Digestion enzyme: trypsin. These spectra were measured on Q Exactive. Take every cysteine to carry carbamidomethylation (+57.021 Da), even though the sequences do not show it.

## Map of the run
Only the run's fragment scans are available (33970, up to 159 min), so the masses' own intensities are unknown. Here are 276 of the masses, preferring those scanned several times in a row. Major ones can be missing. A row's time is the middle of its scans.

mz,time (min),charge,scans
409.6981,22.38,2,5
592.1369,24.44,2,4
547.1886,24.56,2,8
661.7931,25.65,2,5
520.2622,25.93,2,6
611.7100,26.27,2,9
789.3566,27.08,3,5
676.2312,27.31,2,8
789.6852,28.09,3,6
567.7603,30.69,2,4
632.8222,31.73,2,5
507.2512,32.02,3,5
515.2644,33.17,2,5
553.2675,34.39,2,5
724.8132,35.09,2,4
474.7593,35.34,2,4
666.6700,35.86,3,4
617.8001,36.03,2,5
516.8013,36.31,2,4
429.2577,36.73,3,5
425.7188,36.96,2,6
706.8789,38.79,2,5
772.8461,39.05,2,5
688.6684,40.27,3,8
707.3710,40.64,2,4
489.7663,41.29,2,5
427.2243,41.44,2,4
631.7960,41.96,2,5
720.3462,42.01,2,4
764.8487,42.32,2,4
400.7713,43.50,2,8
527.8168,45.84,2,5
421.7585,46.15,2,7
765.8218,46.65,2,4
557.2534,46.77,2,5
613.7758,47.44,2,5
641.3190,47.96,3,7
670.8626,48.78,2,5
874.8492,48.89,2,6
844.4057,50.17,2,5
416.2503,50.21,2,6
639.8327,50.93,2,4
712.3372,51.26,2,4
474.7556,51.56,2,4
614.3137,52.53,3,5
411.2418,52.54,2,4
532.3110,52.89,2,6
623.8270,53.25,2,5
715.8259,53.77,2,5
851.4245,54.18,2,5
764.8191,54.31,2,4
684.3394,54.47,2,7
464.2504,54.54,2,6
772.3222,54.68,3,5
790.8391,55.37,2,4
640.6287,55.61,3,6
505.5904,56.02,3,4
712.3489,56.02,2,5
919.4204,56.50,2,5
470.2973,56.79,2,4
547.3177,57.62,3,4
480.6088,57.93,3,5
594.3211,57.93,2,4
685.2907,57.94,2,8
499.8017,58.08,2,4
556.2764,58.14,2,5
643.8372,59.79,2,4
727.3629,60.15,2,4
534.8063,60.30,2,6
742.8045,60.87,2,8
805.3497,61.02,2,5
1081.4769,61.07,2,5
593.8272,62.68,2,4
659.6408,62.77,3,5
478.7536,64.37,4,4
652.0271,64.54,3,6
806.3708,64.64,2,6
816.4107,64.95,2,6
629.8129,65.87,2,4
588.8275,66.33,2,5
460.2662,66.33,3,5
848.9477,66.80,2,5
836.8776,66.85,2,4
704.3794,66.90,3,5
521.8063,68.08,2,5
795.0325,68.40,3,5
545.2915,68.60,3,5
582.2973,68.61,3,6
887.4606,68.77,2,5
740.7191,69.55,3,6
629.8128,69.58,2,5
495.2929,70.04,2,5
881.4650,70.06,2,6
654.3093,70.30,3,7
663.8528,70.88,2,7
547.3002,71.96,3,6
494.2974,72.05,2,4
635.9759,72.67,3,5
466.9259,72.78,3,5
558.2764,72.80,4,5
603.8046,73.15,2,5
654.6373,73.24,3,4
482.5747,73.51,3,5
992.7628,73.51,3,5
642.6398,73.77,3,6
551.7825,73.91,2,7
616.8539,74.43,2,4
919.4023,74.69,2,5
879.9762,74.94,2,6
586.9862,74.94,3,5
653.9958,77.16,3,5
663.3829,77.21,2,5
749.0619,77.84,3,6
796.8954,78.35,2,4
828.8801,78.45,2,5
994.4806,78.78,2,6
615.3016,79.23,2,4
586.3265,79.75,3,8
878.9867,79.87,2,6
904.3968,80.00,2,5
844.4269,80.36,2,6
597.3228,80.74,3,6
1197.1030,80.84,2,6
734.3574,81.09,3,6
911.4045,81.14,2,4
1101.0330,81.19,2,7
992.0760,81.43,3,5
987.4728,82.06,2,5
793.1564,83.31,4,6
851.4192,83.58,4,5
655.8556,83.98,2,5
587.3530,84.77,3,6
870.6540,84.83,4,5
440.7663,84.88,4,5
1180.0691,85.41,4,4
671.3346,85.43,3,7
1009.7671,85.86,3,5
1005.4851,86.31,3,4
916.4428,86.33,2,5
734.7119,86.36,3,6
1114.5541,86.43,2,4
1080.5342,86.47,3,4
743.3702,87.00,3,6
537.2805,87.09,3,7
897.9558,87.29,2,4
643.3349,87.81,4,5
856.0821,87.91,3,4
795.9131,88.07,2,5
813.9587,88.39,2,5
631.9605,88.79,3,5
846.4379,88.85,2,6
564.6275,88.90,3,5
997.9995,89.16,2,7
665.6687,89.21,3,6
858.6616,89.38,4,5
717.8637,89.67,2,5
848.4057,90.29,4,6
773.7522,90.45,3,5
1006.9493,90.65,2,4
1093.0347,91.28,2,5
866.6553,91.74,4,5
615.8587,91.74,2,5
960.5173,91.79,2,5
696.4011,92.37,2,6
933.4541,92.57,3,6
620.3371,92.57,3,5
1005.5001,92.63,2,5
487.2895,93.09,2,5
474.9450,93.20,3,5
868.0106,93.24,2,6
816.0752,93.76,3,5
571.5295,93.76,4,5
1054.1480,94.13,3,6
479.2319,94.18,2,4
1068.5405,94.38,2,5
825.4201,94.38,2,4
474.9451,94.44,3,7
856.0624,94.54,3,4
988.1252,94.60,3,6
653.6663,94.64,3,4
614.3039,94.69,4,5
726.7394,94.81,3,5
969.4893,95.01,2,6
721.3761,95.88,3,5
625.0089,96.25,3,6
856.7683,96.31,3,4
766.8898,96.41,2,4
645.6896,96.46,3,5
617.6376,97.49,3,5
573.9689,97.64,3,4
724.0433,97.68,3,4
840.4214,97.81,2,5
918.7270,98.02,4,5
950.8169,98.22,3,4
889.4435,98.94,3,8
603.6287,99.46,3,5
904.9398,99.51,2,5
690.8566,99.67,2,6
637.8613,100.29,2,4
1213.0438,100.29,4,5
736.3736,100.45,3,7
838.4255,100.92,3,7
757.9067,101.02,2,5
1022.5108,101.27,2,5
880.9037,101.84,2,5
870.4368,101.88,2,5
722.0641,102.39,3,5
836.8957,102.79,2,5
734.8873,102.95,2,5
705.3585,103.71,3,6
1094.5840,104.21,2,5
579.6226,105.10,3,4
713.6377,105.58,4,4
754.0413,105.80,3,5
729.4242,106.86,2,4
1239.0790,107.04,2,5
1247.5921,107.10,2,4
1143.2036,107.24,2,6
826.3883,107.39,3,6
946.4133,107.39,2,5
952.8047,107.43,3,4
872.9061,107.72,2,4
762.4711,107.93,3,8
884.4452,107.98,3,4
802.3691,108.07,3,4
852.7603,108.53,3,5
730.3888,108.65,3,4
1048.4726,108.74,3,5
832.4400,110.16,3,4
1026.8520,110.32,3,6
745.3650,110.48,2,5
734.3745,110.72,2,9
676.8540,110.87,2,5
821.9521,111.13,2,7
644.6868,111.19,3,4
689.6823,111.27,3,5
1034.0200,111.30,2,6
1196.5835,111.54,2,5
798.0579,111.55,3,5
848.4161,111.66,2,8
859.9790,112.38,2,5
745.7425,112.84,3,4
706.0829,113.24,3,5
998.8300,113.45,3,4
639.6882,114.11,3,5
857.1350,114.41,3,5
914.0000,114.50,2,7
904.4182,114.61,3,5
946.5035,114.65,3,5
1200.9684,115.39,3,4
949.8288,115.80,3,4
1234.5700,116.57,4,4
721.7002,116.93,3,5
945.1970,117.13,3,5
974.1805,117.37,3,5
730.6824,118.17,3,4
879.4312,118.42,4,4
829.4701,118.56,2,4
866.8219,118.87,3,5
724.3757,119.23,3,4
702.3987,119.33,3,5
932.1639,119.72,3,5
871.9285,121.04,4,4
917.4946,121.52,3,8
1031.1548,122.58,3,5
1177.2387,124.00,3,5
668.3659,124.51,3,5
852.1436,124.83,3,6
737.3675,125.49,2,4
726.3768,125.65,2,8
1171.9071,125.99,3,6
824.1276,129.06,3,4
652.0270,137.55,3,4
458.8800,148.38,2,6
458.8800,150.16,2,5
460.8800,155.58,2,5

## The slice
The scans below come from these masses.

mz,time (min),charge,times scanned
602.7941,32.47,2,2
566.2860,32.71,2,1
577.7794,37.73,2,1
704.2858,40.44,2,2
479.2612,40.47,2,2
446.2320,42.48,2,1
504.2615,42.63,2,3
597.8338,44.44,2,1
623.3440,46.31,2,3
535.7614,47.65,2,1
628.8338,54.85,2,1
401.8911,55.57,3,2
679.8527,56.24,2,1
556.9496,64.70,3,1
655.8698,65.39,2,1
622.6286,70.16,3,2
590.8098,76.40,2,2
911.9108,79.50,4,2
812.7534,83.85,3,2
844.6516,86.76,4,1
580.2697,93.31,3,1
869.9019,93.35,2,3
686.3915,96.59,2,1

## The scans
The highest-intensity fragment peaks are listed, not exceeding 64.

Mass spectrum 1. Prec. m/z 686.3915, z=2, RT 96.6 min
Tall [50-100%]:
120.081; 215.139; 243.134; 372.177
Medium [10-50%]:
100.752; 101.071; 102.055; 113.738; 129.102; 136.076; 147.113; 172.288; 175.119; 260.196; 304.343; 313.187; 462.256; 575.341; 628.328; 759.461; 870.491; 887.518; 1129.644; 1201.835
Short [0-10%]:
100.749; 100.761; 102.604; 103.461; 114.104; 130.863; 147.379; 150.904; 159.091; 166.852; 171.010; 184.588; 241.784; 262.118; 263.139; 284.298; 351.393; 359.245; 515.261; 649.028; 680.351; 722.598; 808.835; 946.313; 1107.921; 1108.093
Peaks accounted for: 147.113 = y1 +K, 260.196 = y2 +L, 462.256 = y4 +SD, 575.341 = y5 +L, 759.461 = y7 +AI, 887.518 = y8 +Q, 1129.644 = y10 +EL, 243.134 = b2 +IE, 372.177 = b3 +E, 129.102 = y1-H2O, 870.491 = y8-NH3, 215.139 = a2, 313.187 = internal LQA, 101.071 = imm Q, 102.055 = imm E
Leading candidate: IEELQAILSDLK
Match probability: 0.99

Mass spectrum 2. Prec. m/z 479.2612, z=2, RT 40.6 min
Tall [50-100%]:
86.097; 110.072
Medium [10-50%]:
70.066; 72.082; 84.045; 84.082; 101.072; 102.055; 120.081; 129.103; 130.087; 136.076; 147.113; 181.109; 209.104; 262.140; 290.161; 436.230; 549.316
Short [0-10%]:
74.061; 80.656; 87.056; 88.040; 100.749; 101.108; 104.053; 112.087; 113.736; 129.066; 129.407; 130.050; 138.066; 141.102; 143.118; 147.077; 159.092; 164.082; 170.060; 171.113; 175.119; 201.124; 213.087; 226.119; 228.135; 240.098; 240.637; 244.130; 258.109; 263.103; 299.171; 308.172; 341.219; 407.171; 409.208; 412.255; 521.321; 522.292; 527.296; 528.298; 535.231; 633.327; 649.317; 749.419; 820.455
Peaks accounted for: 147.113 = y1 +K, 262.140 = y2 +D, 409.208 = y3 +F, 522.292 = y4 +L, 749.419 = y6 +VQ, 820.455 = y7 +A, 209.104 = b2 +HA, 308.172 = b3 +V, 436.230 = b4 +Q, 549.316 = b5 +L, 129.103 = y1-H2O, 130.087 = y1-NH3, 244.130 = y2-H2O, 633.327 = y5-NH3, 290.161 = b3-H2O, 181.109 = a2, 521.321 = a5, 143.118 = internal AV-CO, 171.113 = internal AV, 228.135 = internal VQ, 263.103 = internal FD, 299.171 = internal AVQ, 341.219 = internal VQL, 412.255 = internal AVQL, 72.082 = imm V, 84.045 = imm Q-NH3, 84.082 = imm K-NH3, 86.097 = imm L/I, 88.040 = imm D, 101.072 = imm Q, 101.108 = imm K, 110.072 = imm H, 120.081 = imm F
Leading candidate: HAVQLFDK
Match probability: 0.99

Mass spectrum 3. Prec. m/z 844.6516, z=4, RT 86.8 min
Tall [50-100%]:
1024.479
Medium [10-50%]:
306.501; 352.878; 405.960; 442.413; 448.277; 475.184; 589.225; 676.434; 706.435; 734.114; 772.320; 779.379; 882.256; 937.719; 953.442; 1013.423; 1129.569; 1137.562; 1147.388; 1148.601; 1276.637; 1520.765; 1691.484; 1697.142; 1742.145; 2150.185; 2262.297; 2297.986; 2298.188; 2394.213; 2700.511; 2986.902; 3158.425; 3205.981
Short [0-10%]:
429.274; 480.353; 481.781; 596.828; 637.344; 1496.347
Peaks accounted for: 448.277 = y4, 779.379 = y7 +SED, 953.442 = y9 +SS, 1024.479 = y10 +A, 1137.562 = y11 +I, 1148.601 = b11, 475.184 = internal PFDD, 589.225 = internal PFDDN
Leading candidate: VGGHKQDVLDVAWNPFDDNMIASSSEDTTVK
Match probability: 0.60

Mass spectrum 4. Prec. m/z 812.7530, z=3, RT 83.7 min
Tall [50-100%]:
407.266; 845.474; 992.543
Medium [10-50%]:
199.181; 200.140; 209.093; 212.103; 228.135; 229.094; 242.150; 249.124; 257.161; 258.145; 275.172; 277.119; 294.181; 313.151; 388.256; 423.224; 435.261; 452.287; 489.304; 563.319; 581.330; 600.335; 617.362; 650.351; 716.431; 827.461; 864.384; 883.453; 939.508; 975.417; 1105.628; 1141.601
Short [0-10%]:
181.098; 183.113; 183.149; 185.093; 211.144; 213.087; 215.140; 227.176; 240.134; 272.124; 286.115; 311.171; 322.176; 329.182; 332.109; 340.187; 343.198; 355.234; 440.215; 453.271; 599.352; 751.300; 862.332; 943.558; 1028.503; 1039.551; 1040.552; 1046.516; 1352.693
Peaks accounted for: 275.172 = y2 +QK, 388.256 = y3 +L, 489.304 = y4 +T, 617.362 = y5 +Q, 716.431 = y6 +V, 845.474 = y7 +E, 992.543 = y8 +F, 1105.628 = y9 +L, 340.187 = b3 +EPL, 453.271 = b4 +L, 581.330 = b5 +Q, 883.453 = b8 +STN, 1046.516 = b9 +Y, 257.161 = y2-H2O, 258.145 = y2-NH3, 599.352 = y5-H2O, 600.335 = y5-NH3, 827.461 = y7-H2O, 209.093 = b2-H2O, 322.176 = b3-H2O, 435.261 = b4-H2O, 563.319 = b5-H2O, 650.351 = b6-H2O, 1028.503 = b9-H2O, 183.149 = internal PL-CO, 199.181 = internal LL-CO, 200.140 = internal NL-CO, 211.144 = internal PL, 215.140 = internal TL, 227.176 = internal LL, 228.135 = internal NL, 229.094 = internal NN, 242.150 = internal LQ, 249.124 = internal FE-CO, 277.119 = internal FE, 286.115 = internal GNN, 311.171 = internal LQS-H2O, 329.182 = internal LQS, 343.198 = internal QTL, 355.234 = internal LLQ, 452.287 = internal PLLQ
Leading candidate: EPLLQSTNYGNNLFEVQTLQK
Match probability: 0.99

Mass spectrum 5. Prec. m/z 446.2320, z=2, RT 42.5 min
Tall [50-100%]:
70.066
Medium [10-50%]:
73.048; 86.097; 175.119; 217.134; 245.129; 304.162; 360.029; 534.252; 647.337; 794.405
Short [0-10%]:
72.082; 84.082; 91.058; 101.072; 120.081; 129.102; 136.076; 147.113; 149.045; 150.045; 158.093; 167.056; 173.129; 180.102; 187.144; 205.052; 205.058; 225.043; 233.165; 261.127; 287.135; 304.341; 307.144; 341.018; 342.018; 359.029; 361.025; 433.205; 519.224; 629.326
Peaks accounted for: 175.119 = y1 +R, 304.162 = y2 +E, 433.205 = y3 +E, 534.252 = y4 +T, 647.337 = y5 +I, 794.405 = y6 +F, 245.129 = b2 +PF, 158.093 = y1-NH3, 287.135 = y2-NH3, 629.326 = y5-H2O, 217.134 = a2, 70.066 = imm P, 86.097 = imm L/I, 120.081 = imm F
Leading candidate: PFITEER
Match probability: 0.99

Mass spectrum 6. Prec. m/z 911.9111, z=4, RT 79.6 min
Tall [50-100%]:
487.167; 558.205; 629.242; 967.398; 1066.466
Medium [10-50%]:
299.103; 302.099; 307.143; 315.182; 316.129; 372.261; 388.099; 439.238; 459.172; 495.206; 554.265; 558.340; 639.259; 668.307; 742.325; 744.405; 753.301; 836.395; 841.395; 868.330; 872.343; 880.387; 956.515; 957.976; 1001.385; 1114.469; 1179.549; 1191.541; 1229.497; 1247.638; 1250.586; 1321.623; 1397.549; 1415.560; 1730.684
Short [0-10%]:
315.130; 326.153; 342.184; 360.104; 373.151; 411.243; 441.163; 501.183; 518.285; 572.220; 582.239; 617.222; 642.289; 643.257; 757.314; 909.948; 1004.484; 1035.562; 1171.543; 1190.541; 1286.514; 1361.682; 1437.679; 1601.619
Peaks accounted for: 372.261 = y3 +KPK, 558.340 = y4 +W, 744.405 = y6 +GE, 1035.562 = y8 +YK, 518.285 = y8^2, 1247.638 = y10 +PD, 1361.682 = y11 +N, 957.976 = y16^2, 642.289 = b5, 757.314 = b6 +D, 872.343 = b7 +D, 1001.385 = b8 +E, 1114.469 = b9 +I, 1229.497 = b10 +D, 1286.514 = b11 +G, 1415.560 = b12 +E, 1730.684 = b14 +WE, 1171.543 = y19-NH3^2, 1397.549 = b12-H2O, 302.099 = internal DGE, 326.153 = internal PPM, 342.184 = internal PMI, 360.104 = internal DDE, 373.151 = internal GEW, 439.238 = internal PPMI, 554.265 = internal PPMID, 668.307 = internal PPMIDN
Leading candidate: KPDDWDDEIDGEWEPPMIDNPDYKGEWKPK
Match probability: 0.99

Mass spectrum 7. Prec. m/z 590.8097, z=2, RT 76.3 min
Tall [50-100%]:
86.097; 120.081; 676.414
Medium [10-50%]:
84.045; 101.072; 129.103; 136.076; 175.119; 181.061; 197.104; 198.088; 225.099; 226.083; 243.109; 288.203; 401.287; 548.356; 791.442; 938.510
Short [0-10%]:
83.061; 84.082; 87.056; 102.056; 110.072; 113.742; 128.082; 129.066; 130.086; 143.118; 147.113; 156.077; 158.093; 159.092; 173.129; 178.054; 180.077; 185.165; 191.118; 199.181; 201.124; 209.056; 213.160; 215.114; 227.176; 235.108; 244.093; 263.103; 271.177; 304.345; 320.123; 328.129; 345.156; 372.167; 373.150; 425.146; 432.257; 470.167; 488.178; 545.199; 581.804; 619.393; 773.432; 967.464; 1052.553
Peaks accounted for: 175.119 = y1 +R, 288.203 = y2 +L, 401.287 = y3 +L, 548.356 = y4 +F, 619.393 = y5 +A, 676.414 = y6 +G, 791.442 = y7 +D, 938.510 = y8 +F, 1052.553 = y9 +N, 243.109 = b2 +QN, 158.093 = y1-NH3, 271.177 = y2-NH3, 773.432 = y7-H2O, 225.099 = b2-H2O, 226.083 = b2-NH3, 372.167 = b3-H2O, 373.150 = b3-NH3, 488.178 = b4-NH3, 545.199 = b5-NH3, 101.072 = a1, 215.114 = a2, 581.804 = precursor-H2O^2, 129.066 = internal GA, 199.181 = internal LL-CO, 227.176 = internal LL, 235.108 = internal FD-CO, 244.093 = internal DGA, 263.103 = internal FD, 320.123 = internal FDG, 84.045 = imm Q-NH3, 86.097 = imm L/I, 87.056 = imm N, 120.081 = imm F
Leading candidate: QNFDGAFLLR
Match probability: 0.99

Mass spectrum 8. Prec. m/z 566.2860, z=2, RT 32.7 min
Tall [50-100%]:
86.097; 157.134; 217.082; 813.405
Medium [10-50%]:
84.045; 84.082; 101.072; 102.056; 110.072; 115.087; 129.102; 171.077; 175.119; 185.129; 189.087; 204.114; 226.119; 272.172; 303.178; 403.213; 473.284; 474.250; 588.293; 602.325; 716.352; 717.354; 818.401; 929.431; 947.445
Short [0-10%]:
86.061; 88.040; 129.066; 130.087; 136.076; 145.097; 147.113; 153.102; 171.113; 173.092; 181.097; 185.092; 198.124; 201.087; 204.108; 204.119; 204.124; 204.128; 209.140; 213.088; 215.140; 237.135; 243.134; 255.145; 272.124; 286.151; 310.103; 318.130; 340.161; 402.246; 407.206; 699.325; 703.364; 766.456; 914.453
Peaks accounted for: 175.119 = y1 +R, 303.178 = y2 +Q, 402.246 = y3 +V, 473.284 = y4 +A, 602.325 = y5 +E, 717.354 = y6 +D, 818.401 = y7 +T, 947.445 = y8 +E, 185.129 = b2 +AL, 286.151 = y2-NH3, 929.431 = y8-H2O, 157.134 = a2, 84.045 = imm E-H2O, 86.097 = imm L/I, 88.040 = imm D, 101.072 = imm Q, 102.056 = imm E
Leading candidate: ALETDEAVQR
Match probability: 0.99
Probably mixed in: TDTPQNAMPR (2+), giving 217.082 = b2, 272.172 = y2, 318.130 = b3, 403.213 = y3, 474.250 = y4, 588.293 = y5, 716.352 = y6, 813.405 = y7, 914.453 = y8

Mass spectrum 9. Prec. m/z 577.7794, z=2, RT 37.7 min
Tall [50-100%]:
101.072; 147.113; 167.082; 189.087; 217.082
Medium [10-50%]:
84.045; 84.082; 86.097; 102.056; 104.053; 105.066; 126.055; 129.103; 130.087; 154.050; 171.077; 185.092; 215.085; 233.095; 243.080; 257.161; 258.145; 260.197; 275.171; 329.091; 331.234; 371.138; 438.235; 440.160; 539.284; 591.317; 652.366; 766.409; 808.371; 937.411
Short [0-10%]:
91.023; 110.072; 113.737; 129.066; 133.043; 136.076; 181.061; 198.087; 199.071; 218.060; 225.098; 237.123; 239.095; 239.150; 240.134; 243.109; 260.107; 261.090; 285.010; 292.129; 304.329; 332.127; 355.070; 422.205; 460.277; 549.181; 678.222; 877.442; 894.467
Peaks accounted for: 147.113 = y1 +K, 275.171 = y2 +Q, 438.235 = y3 +Y, 539.284 = y4 +T, 652.366 = y5 +L, 766.409 = y6 +N, 894.467 = y7 +Q, 261.090 = b2 +EM, 129.103 = y1-H2O, 130.087 = y1-NH3, 257.161 = y2-H2O, 258.145 = y2-NH3, 877.442 = y7-NH3, 243.080 = b2-H2O, 371.138 = b3-H2O, 102.056 = a1, 233.095 = a2, 84.045 = imm E-H2O, 84.082 = imm K-NH3, 86.097 = imm L/I, 101.072 = imm Q, 104.053 = imm M, 136.076 = imm Y
Leading candidate: EMQNLTYQK
Match probability: 0.99
Probably mixed in: SEEGCMEAIK (2+), giving 217.082 = b2, 260.197 = y2, 331.234 = y3, 460.277 = y4, 591.317 = y5, 808.371 = y7, 937.411 = y8

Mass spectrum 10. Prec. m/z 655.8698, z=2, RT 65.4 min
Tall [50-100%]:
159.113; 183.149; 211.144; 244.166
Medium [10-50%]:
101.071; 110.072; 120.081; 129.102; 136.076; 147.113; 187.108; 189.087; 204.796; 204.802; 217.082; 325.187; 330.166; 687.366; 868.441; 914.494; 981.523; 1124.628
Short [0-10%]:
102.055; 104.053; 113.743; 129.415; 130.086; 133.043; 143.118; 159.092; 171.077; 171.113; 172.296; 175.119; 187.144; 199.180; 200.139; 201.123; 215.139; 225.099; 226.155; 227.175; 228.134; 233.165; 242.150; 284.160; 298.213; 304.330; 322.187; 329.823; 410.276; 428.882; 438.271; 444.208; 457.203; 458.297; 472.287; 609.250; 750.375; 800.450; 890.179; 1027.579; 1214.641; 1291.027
Peaks accounted for: 147.113 = y1 +K, 244.166 = y2 +P, 458.297 = y4 +TL, 687.366 = y6 +ND, 800.450 = y7 +I, 914.494 = y8 +N, 1027.579 = y9 +L, 1124.628 = y10 +P, 187.108 = b2 +SV, 284.160 = b3 +P, 129.102 = y1-H2O, 130.086 = y1-NH3, 226.155 = y2-H2O, 159.113 = a2, 325.187 = internal PLN, 330.166 = internal DTL, 438.271 = internal PLNI, 444.208 = internal INDT, 457.203 = internal NIND
Leading candidate: SVPLNINDTLPK
Match probability: 0.99

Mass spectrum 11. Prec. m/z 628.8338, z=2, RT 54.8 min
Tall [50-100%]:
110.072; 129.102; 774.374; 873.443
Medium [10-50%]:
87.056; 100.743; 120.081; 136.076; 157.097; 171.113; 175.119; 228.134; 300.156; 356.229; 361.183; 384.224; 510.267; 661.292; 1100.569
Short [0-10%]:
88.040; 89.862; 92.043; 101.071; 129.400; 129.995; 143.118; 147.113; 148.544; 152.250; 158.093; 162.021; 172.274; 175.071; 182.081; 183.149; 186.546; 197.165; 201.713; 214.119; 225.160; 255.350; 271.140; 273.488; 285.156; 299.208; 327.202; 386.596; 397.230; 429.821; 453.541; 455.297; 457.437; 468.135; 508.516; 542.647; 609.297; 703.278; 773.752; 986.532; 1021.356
Peaks accounted for: nothing assigned
Leading candidate: none found

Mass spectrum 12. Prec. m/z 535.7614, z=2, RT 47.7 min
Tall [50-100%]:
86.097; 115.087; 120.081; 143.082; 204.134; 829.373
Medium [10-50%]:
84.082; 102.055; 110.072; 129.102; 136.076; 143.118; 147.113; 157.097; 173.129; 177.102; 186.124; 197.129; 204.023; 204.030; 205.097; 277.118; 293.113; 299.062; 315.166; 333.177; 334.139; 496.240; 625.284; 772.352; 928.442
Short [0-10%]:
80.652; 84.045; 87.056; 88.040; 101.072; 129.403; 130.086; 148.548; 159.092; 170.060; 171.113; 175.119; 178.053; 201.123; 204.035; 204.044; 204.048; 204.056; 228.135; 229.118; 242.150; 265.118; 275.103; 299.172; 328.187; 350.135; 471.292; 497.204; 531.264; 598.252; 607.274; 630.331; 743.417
Peaks accounted for: 147.113 = y1 +K, 204.134 = y2 +G, 333.177 = y3 +E, 496.240 = y4 +Y, 625.284 = y5 +E, 772.352 = y6 +F, 829.373 = y7 +G, 928.442 = y8 +V, 143.082 = b2 +AA, 242.150 = b3 +V, 299.172 = b4 +G, 129.102 = y1-H2O, 130.086 = y1-NH3, 186.124 = y2-H2O, 315.166 = y3-H2O, 607.274 = y5-H2O, 115.087 = a2, 143.118 = internal AV-CO, 157.097 = internal VG, 171.113 = internal AV, 177.102 = internal GF-CO, 205.097 = internal GF, 228.135 = internal AVG, 265.118 = internal EY-CO, 275.103 = internal EY-H2O, 277.118 = internal FE, 293.113 = internal EY, 334.139 = internal GFE, 350.135 = internal YEG, 497.204 = internal GFEY, 84.045 = imm E-H2O, 84.082 = imm K-NH3, 102.055 = imm E, 120.081 = imm F, 136.076 = imm Y
Leading candidate: AAVGFEYEGK
Match probability: 0.99

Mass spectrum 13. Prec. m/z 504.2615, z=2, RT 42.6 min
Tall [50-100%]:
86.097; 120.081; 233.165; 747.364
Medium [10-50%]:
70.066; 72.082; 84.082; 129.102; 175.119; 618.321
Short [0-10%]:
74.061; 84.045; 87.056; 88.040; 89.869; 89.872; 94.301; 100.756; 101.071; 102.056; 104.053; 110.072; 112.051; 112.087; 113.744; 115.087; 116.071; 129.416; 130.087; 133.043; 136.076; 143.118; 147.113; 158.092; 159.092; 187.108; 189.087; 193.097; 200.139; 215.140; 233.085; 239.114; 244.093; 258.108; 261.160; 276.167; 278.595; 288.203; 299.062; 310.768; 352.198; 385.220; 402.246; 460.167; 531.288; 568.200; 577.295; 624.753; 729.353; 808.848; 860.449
Peaks accounted for: 175.119 = y1 +R, 288.203 = y2 +I, 402.246 = y3 +N, 531.288 = y4 +E, 618.321 = y5 +S, 747.364 = y6 +E, 860.449 = y7 +I, 261.160 = b2 +FI, 158.092 = y1-NH3, 385.220 = y3-NH3, 729.353 = y6-H2O, 233.165 = a2, 244.093 = internal EN, 460.167 = internal ESEN, 84.045 = imm E-H2O, 86.097 = imm L/I, 87.056 = imm N, 102.056 = imm E, 112.087 = imm R-NH3, 120.081 = imm F
Leading candidate: FIESENIR
Match probability: 0.99

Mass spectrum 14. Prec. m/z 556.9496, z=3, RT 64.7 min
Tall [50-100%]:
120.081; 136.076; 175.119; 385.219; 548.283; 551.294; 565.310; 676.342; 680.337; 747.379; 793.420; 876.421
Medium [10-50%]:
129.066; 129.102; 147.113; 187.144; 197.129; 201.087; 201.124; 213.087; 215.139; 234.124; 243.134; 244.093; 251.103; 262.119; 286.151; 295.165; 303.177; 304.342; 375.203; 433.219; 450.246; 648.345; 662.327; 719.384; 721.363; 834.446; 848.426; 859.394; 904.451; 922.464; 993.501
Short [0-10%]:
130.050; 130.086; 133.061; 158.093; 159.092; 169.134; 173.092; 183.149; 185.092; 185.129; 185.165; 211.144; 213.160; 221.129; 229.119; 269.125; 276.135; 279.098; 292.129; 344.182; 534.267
Peaks accounted for: 175.119 = y1 +R, 303.177 = y2 +Q, 450.246 = y3 +F, 551.294 = y4 +T, 680.337 = y5 +E, 793.420 = y6 +I, 922.464 = y7 +E, 993.501 = y8 +A, 385.219 = b3 +RLD, 548.283 = b4 +Y, 676.342 = b5 +Q, 747.379 = b6 +A, 876.421 = b7 +E, 158.093 = y1-NH3, 286.151 = y2-NH3, 433.219 = y3-NH3, 534.267 = y4-NH3, 662.327 = y5-H2O, 904.451 = y7-H2O, 859.394 = b7-NH3, 648.345 = a5, 719.384 = a6, 848.426 = a7, 173.092 = internal AE-CO, 201.087 = internal AE, 201.124 = internal LD-CO, 215.139 = internal EI-CO, 229.119 = internal LD, 243.134 = internal EI, 251.103 = internal DY-CO, 276.135 = internal FQ, 279.098 = internal DY, 292.129 = internal YQ, 344.182 = internal IET, 120.081 = imm F, 136.076 = imm Y
Leading candidate: RLDYQAEIETFQR
Match probability: 0.99

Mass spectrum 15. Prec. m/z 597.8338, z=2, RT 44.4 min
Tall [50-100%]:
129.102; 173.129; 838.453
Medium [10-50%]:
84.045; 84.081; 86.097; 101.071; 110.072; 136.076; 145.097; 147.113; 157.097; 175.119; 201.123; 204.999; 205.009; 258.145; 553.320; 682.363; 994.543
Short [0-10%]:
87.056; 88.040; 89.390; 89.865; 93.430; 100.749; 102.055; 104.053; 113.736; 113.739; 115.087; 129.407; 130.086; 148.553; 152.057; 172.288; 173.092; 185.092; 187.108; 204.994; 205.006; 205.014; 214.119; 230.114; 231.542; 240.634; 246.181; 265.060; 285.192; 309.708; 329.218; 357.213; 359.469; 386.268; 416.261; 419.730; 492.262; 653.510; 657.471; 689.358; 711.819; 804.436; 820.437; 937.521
Peaks accounted for: 175.119 = y1 +R, 416.261 = y3 +LQ, 553.320 = y4 +H, 682.363 = y5 +E, 838.453 = y7 +GV, 419.730 = y7^2, 937.521 = y8 +V, 994.543 = y9 +G, 201.123 = b2 +SL, 258.145 = b3 +G, 357.213 = b4 +V, 820.437 = y7-H2O, 173.129 = a2, 329.218 = a4, 129.102 = internal GV-CO, 157.097 = internal GV, 214.119 = internal GVG, 84.045 = imm E-H2O, 86.097 = imm L/I, 101.071 = imm Q, 102.055 = imm E, 110.072 = imm H
Leading candidate: SLGVGVEHLQR
Match probability: 0.99

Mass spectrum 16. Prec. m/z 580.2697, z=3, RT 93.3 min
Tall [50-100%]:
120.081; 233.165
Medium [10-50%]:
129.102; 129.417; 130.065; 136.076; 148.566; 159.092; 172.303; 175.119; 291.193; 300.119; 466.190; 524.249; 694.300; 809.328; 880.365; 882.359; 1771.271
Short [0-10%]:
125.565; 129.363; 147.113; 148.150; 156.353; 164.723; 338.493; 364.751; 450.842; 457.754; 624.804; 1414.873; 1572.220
Peaks accounted for: 175.119 = y1 +R, 466.190 = y3 +CM, 694.300 = y5 +DI, 809.328 = y6 +D, 880.365 = y7 +A, 233.165 = a2, 300.119 = internal PSD, 120.081 = imm F, 159.092 = imm W
Leading candidate: FIPSDWLADDICMR
Match probability: 0.90

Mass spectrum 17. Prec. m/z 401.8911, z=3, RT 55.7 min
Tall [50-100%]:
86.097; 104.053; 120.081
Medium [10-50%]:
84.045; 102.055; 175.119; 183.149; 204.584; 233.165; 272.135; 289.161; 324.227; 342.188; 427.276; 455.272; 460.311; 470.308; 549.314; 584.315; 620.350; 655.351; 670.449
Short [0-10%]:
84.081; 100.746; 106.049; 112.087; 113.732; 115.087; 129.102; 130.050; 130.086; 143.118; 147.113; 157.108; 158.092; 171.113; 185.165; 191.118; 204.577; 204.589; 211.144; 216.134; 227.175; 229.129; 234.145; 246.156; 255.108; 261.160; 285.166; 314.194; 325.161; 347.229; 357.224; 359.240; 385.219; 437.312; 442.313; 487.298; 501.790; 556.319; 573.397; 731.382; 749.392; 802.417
Peaks accounted for: 175.119 = y1 +R, 289.161 = y2 +N, 549.314 = y4 +FI, 620.350 = y5 +A, 749.392 = y6 +E, 285.166 = b2 +RQ, 342.188 = b3 +G, 455.272 = b4 +L, 584.315 = b5 +E, 655.351 = b6 +A, 802.417 = b7 +F, 157.108 = y1-H2O, 158.092 = y1-NH3, 272.135 = y2-NH3, 385.219 = y3-NH3, 731.382 = y6-H2O, 325.161 = b3-NH3, 314.194 = a3, 427.276 = a4, 556.319 = a5, 143.118 = internal GL-CO, 171.113 = internal GL, 233.165 = internal FI-CO, 261.160 = internal FI, 84.045 = imm E-H2O, 86.097 = imm L/I, 102.055 = imm E, 112.087 = imm R-NH3, 120.081 = imm F
Leading candidate: RQGLEAFINR
Match probability: 0.99

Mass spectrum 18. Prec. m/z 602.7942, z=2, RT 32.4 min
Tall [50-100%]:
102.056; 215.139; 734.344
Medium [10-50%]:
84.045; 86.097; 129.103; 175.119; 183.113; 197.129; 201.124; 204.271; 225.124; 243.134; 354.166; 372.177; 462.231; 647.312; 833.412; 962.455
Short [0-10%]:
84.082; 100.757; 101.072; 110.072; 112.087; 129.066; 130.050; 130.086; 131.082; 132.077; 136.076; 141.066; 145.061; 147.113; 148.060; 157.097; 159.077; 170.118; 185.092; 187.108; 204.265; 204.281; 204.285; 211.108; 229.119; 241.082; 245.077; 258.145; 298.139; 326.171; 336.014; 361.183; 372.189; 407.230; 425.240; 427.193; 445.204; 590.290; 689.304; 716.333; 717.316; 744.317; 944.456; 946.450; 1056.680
Peaks accounted for: 175.119 = y1 +R, 361.183 = y3 +GE, 462.231 = y4 +T, 590.290 = y5 +Q, 647.312 = y6 +G, 734.344 = y7 +S, 833.412 = y8 +V, 962.455 = y9 +E, 243.134 = b2 +EL, 372.177 = b3 +E, 445.204 = y4-NH3, 716.333 = y7-H2O, 717.316 = y7-NH3, 225.124 = b2-H2O, 354.166 = b3-H2O, 102.056 = a1, 215.139 = a2, 131.082 = internal TG-CO, 141.066 = internal TG-H2O, 145.061 = internal SG, 159.077 = internal TG, 187.108 = internal VS, 201.124 = internal EV-CO, 211.108 = internal EV-H2O, 229.119 = internal EV, 372.189 = internal VSGQ, 84.045 = imm E-H2O, 86.097 = imm L/I, 101.072 = imm Q, 112.087 = imm R-NH3
Leading candidate: ELEVSGQTGER
Match probability: 0.99

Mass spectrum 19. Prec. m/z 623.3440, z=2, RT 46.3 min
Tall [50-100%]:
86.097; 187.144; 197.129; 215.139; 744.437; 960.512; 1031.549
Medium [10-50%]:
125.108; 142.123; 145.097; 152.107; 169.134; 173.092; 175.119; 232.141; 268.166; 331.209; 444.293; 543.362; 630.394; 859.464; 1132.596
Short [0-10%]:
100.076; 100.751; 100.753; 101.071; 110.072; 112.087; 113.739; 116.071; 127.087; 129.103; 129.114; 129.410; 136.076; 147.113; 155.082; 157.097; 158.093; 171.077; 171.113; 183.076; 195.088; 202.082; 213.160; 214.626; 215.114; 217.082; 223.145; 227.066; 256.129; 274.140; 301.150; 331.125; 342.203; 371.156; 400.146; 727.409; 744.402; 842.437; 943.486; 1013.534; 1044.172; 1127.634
Peaks accounted for: nothing assigned
Leading candidate: no reliable match

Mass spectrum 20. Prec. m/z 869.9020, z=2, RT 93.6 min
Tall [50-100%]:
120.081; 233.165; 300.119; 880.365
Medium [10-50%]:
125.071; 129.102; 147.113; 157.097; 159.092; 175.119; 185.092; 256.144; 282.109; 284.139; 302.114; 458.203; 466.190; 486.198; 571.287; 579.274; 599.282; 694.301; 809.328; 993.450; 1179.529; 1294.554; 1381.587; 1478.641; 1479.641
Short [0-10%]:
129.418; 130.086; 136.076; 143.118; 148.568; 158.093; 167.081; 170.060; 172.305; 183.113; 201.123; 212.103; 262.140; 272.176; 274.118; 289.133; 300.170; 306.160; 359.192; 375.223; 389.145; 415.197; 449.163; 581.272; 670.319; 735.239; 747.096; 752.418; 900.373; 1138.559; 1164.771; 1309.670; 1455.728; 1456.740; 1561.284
Same neutral mass as scan 16, at another charge and at about the same time. Shared peaks include that scan's y1, y3, y5, y6 and y7.
Peaks accounted for: 175.119 = y1 +R, 306.160 = y2 +M, 466.190 = y3 +C, 579.274 = y4 +I, 694.301 = y5 +D, 809.328 = y6 +D, 880.365 = y7 +A, 993.450 = y8 +L, 1179.529 = y9 +W, 1294.554 = y10 +D, 1381.587 = y11 +S, 1478.641 = y12 +P, 158.093 = y1-NH3, 289.133 = y2-NH3, 449.163 = y3-NH3, 233.165 = a2, 157.097 = internal PS-CO, 167.081 = internal PS-H2O, 185.092 = internal PS, 272.176 = internal WL-CO, 274.118 = internal DW-CO, 282.109 = internal PSD-H2O, 300.119 = internal PSD, 300.170 = internal WL, 302.114 = internal DW, 389.145 = internal SDW, 415.197 = internal DWL, 486.198 = internal PSDW, 599.282 = internal PSDWL, 670.319 = internal PSDWLA, 120.081 = imm F, 159.092 = imm W, 1479.641 = y12 M+1
Leading candidate: FIPSDWLADDICMR
Match probability: 0.99

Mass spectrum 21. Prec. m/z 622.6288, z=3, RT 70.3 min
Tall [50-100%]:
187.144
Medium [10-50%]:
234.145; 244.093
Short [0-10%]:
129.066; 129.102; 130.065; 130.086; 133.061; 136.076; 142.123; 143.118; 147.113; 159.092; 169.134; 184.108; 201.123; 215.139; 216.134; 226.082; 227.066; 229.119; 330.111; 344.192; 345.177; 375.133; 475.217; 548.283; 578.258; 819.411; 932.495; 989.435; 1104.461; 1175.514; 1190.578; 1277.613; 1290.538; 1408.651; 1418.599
Peaks accounted for: 147.113 = y1 +K, 234.145 = y2 +S, 548.283 = y4 +WQ, 819.411 = y6 +RD, 932.495 = y7 +I, 1190.578 = y9 +EE, 1277.613 = y10 +S, 1408.651 = y11 +M, 215.139 = b2 +TI, 129.102 = y1-H2O, 130.086 = y1-NH3, 216.134 = y2-H2O, 344.192 = y3-H2O, 345.177 = y3-NH3, 187.144 = a2, 201.123 = internal ID-CO, 229.119 = internal ID, 244.093 = internal DQ, 375.133 = internal DQM, 159.092 = imm W
Leading candidate: TIDQMSEEIRDWQSK
Match probability: 0.99

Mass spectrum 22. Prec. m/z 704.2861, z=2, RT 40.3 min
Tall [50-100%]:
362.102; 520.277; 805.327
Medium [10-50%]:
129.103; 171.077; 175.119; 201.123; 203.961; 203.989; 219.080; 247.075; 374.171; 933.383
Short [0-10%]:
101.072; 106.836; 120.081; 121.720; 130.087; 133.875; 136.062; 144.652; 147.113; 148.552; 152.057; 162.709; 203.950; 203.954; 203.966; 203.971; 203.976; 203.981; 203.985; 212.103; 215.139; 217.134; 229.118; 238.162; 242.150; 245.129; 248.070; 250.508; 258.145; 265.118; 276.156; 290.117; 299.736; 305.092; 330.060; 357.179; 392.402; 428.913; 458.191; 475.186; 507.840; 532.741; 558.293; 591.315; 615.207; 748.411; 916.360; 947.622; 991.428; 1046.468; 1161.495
Peaks accounted for: 175.119 = y1 +R, 805.327 = y7, 933.383 = y8 +Q, 1046.468 = y9 +L, 1161.495 = y10 +D, 247.075 = b2 +DM, 362.102 = b3 +D, 475.186 = b4 +L, 916.360 = y8-NH3, 458.191 = y8-H2O^2, 219.080 = a2, 201.123 = internal DL-CO, 212.103 = internal PN, 229.118 = internal DL, 242.150 = internal LQ, 305.092 = internal CGS, 357.179 = internal DLQ, 101.072 = imm Q
Leading candidate: DMDLQPNCGSDR
Match probability: 0.90

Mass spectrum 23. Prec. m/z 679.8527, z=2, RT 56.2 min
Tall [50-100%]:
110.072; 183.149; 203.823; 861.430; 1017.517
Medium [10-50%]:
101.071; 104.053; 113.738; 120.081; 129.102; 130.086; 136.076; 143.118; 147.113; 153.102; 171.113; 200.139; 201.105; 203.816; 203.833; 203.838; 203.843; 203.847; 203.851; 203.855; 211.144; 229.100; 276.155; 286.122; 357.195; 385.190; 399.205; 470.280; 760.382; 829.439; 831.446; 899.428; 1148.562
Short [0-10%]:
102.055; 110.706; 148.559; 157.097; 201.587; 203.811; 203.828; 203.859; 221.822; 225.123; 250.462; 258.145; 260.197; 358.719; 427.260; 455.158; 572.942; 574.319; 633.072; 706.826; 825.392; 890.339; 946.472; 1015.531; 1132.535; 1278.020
Peaks accounted for: 147.113 = y1 +K, 276.155 = y2 +E, 574.319 = y5 +NLA, 760.382 = y7 +GE, 861.430 = y8 +T, 1017.517 = y10 +GV, 1148.562 = y11 +M, 211.144 = b2 +LP, 399.205 = b4 +MG, 899.428 = b9, 129.102 = y1-H2O, 130.086 = y1-NH3, 258.145 = y2-H2O, 183.149 = a2, 286.122 = internal PMG, 385.190 = internal PMGV, 102.055 = imm E, 104.053 = imm M
Leading candidate: LPMGVTGENLAEK
Match probability: 0.99

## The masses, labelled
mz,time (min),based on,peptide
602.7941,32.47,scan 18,ELEVSGQTGER
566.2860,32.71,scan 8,ALETDEAVQR
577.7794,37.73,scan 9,EMQNLTYQK
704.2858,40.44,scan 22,DMDLQPNCGSDR
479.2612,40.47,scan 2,HAVQLFDK
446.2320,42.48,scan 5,PFITEER
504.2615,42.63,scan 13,FIESENIR
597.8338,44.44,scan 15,SLGVGVEHLQR
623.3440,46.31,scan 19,no label
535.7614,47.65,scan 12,AAVGFEYEGK
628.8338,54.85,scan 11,no label
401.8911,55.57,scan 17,RQGLEAFINR
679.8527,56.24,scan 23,LPMGVTGENLAEK
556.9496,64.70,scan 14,RLDYQAEIETFQR
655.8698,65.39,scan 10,SVPLNINDTLPK
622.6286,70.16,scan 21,TIDQMSEEIRDWQSK
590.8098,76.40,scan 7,QNFDGAFLLR
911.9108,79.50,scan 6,KPDDWDDEIDGEWEPPMIDNPDYKGEWKPK
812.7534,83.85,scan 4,EPLLQSTNYGNNLFEVQTLQK
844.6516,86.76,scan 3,VGGHKQDVLDVAWNPFDDNMIASSSEDTTVK (uncertain)
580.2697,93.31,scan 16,FIPSDWLADDICMR
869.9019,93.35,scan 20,FIPSDWLADDICMR
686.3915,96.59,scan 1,IEELQAILSDLK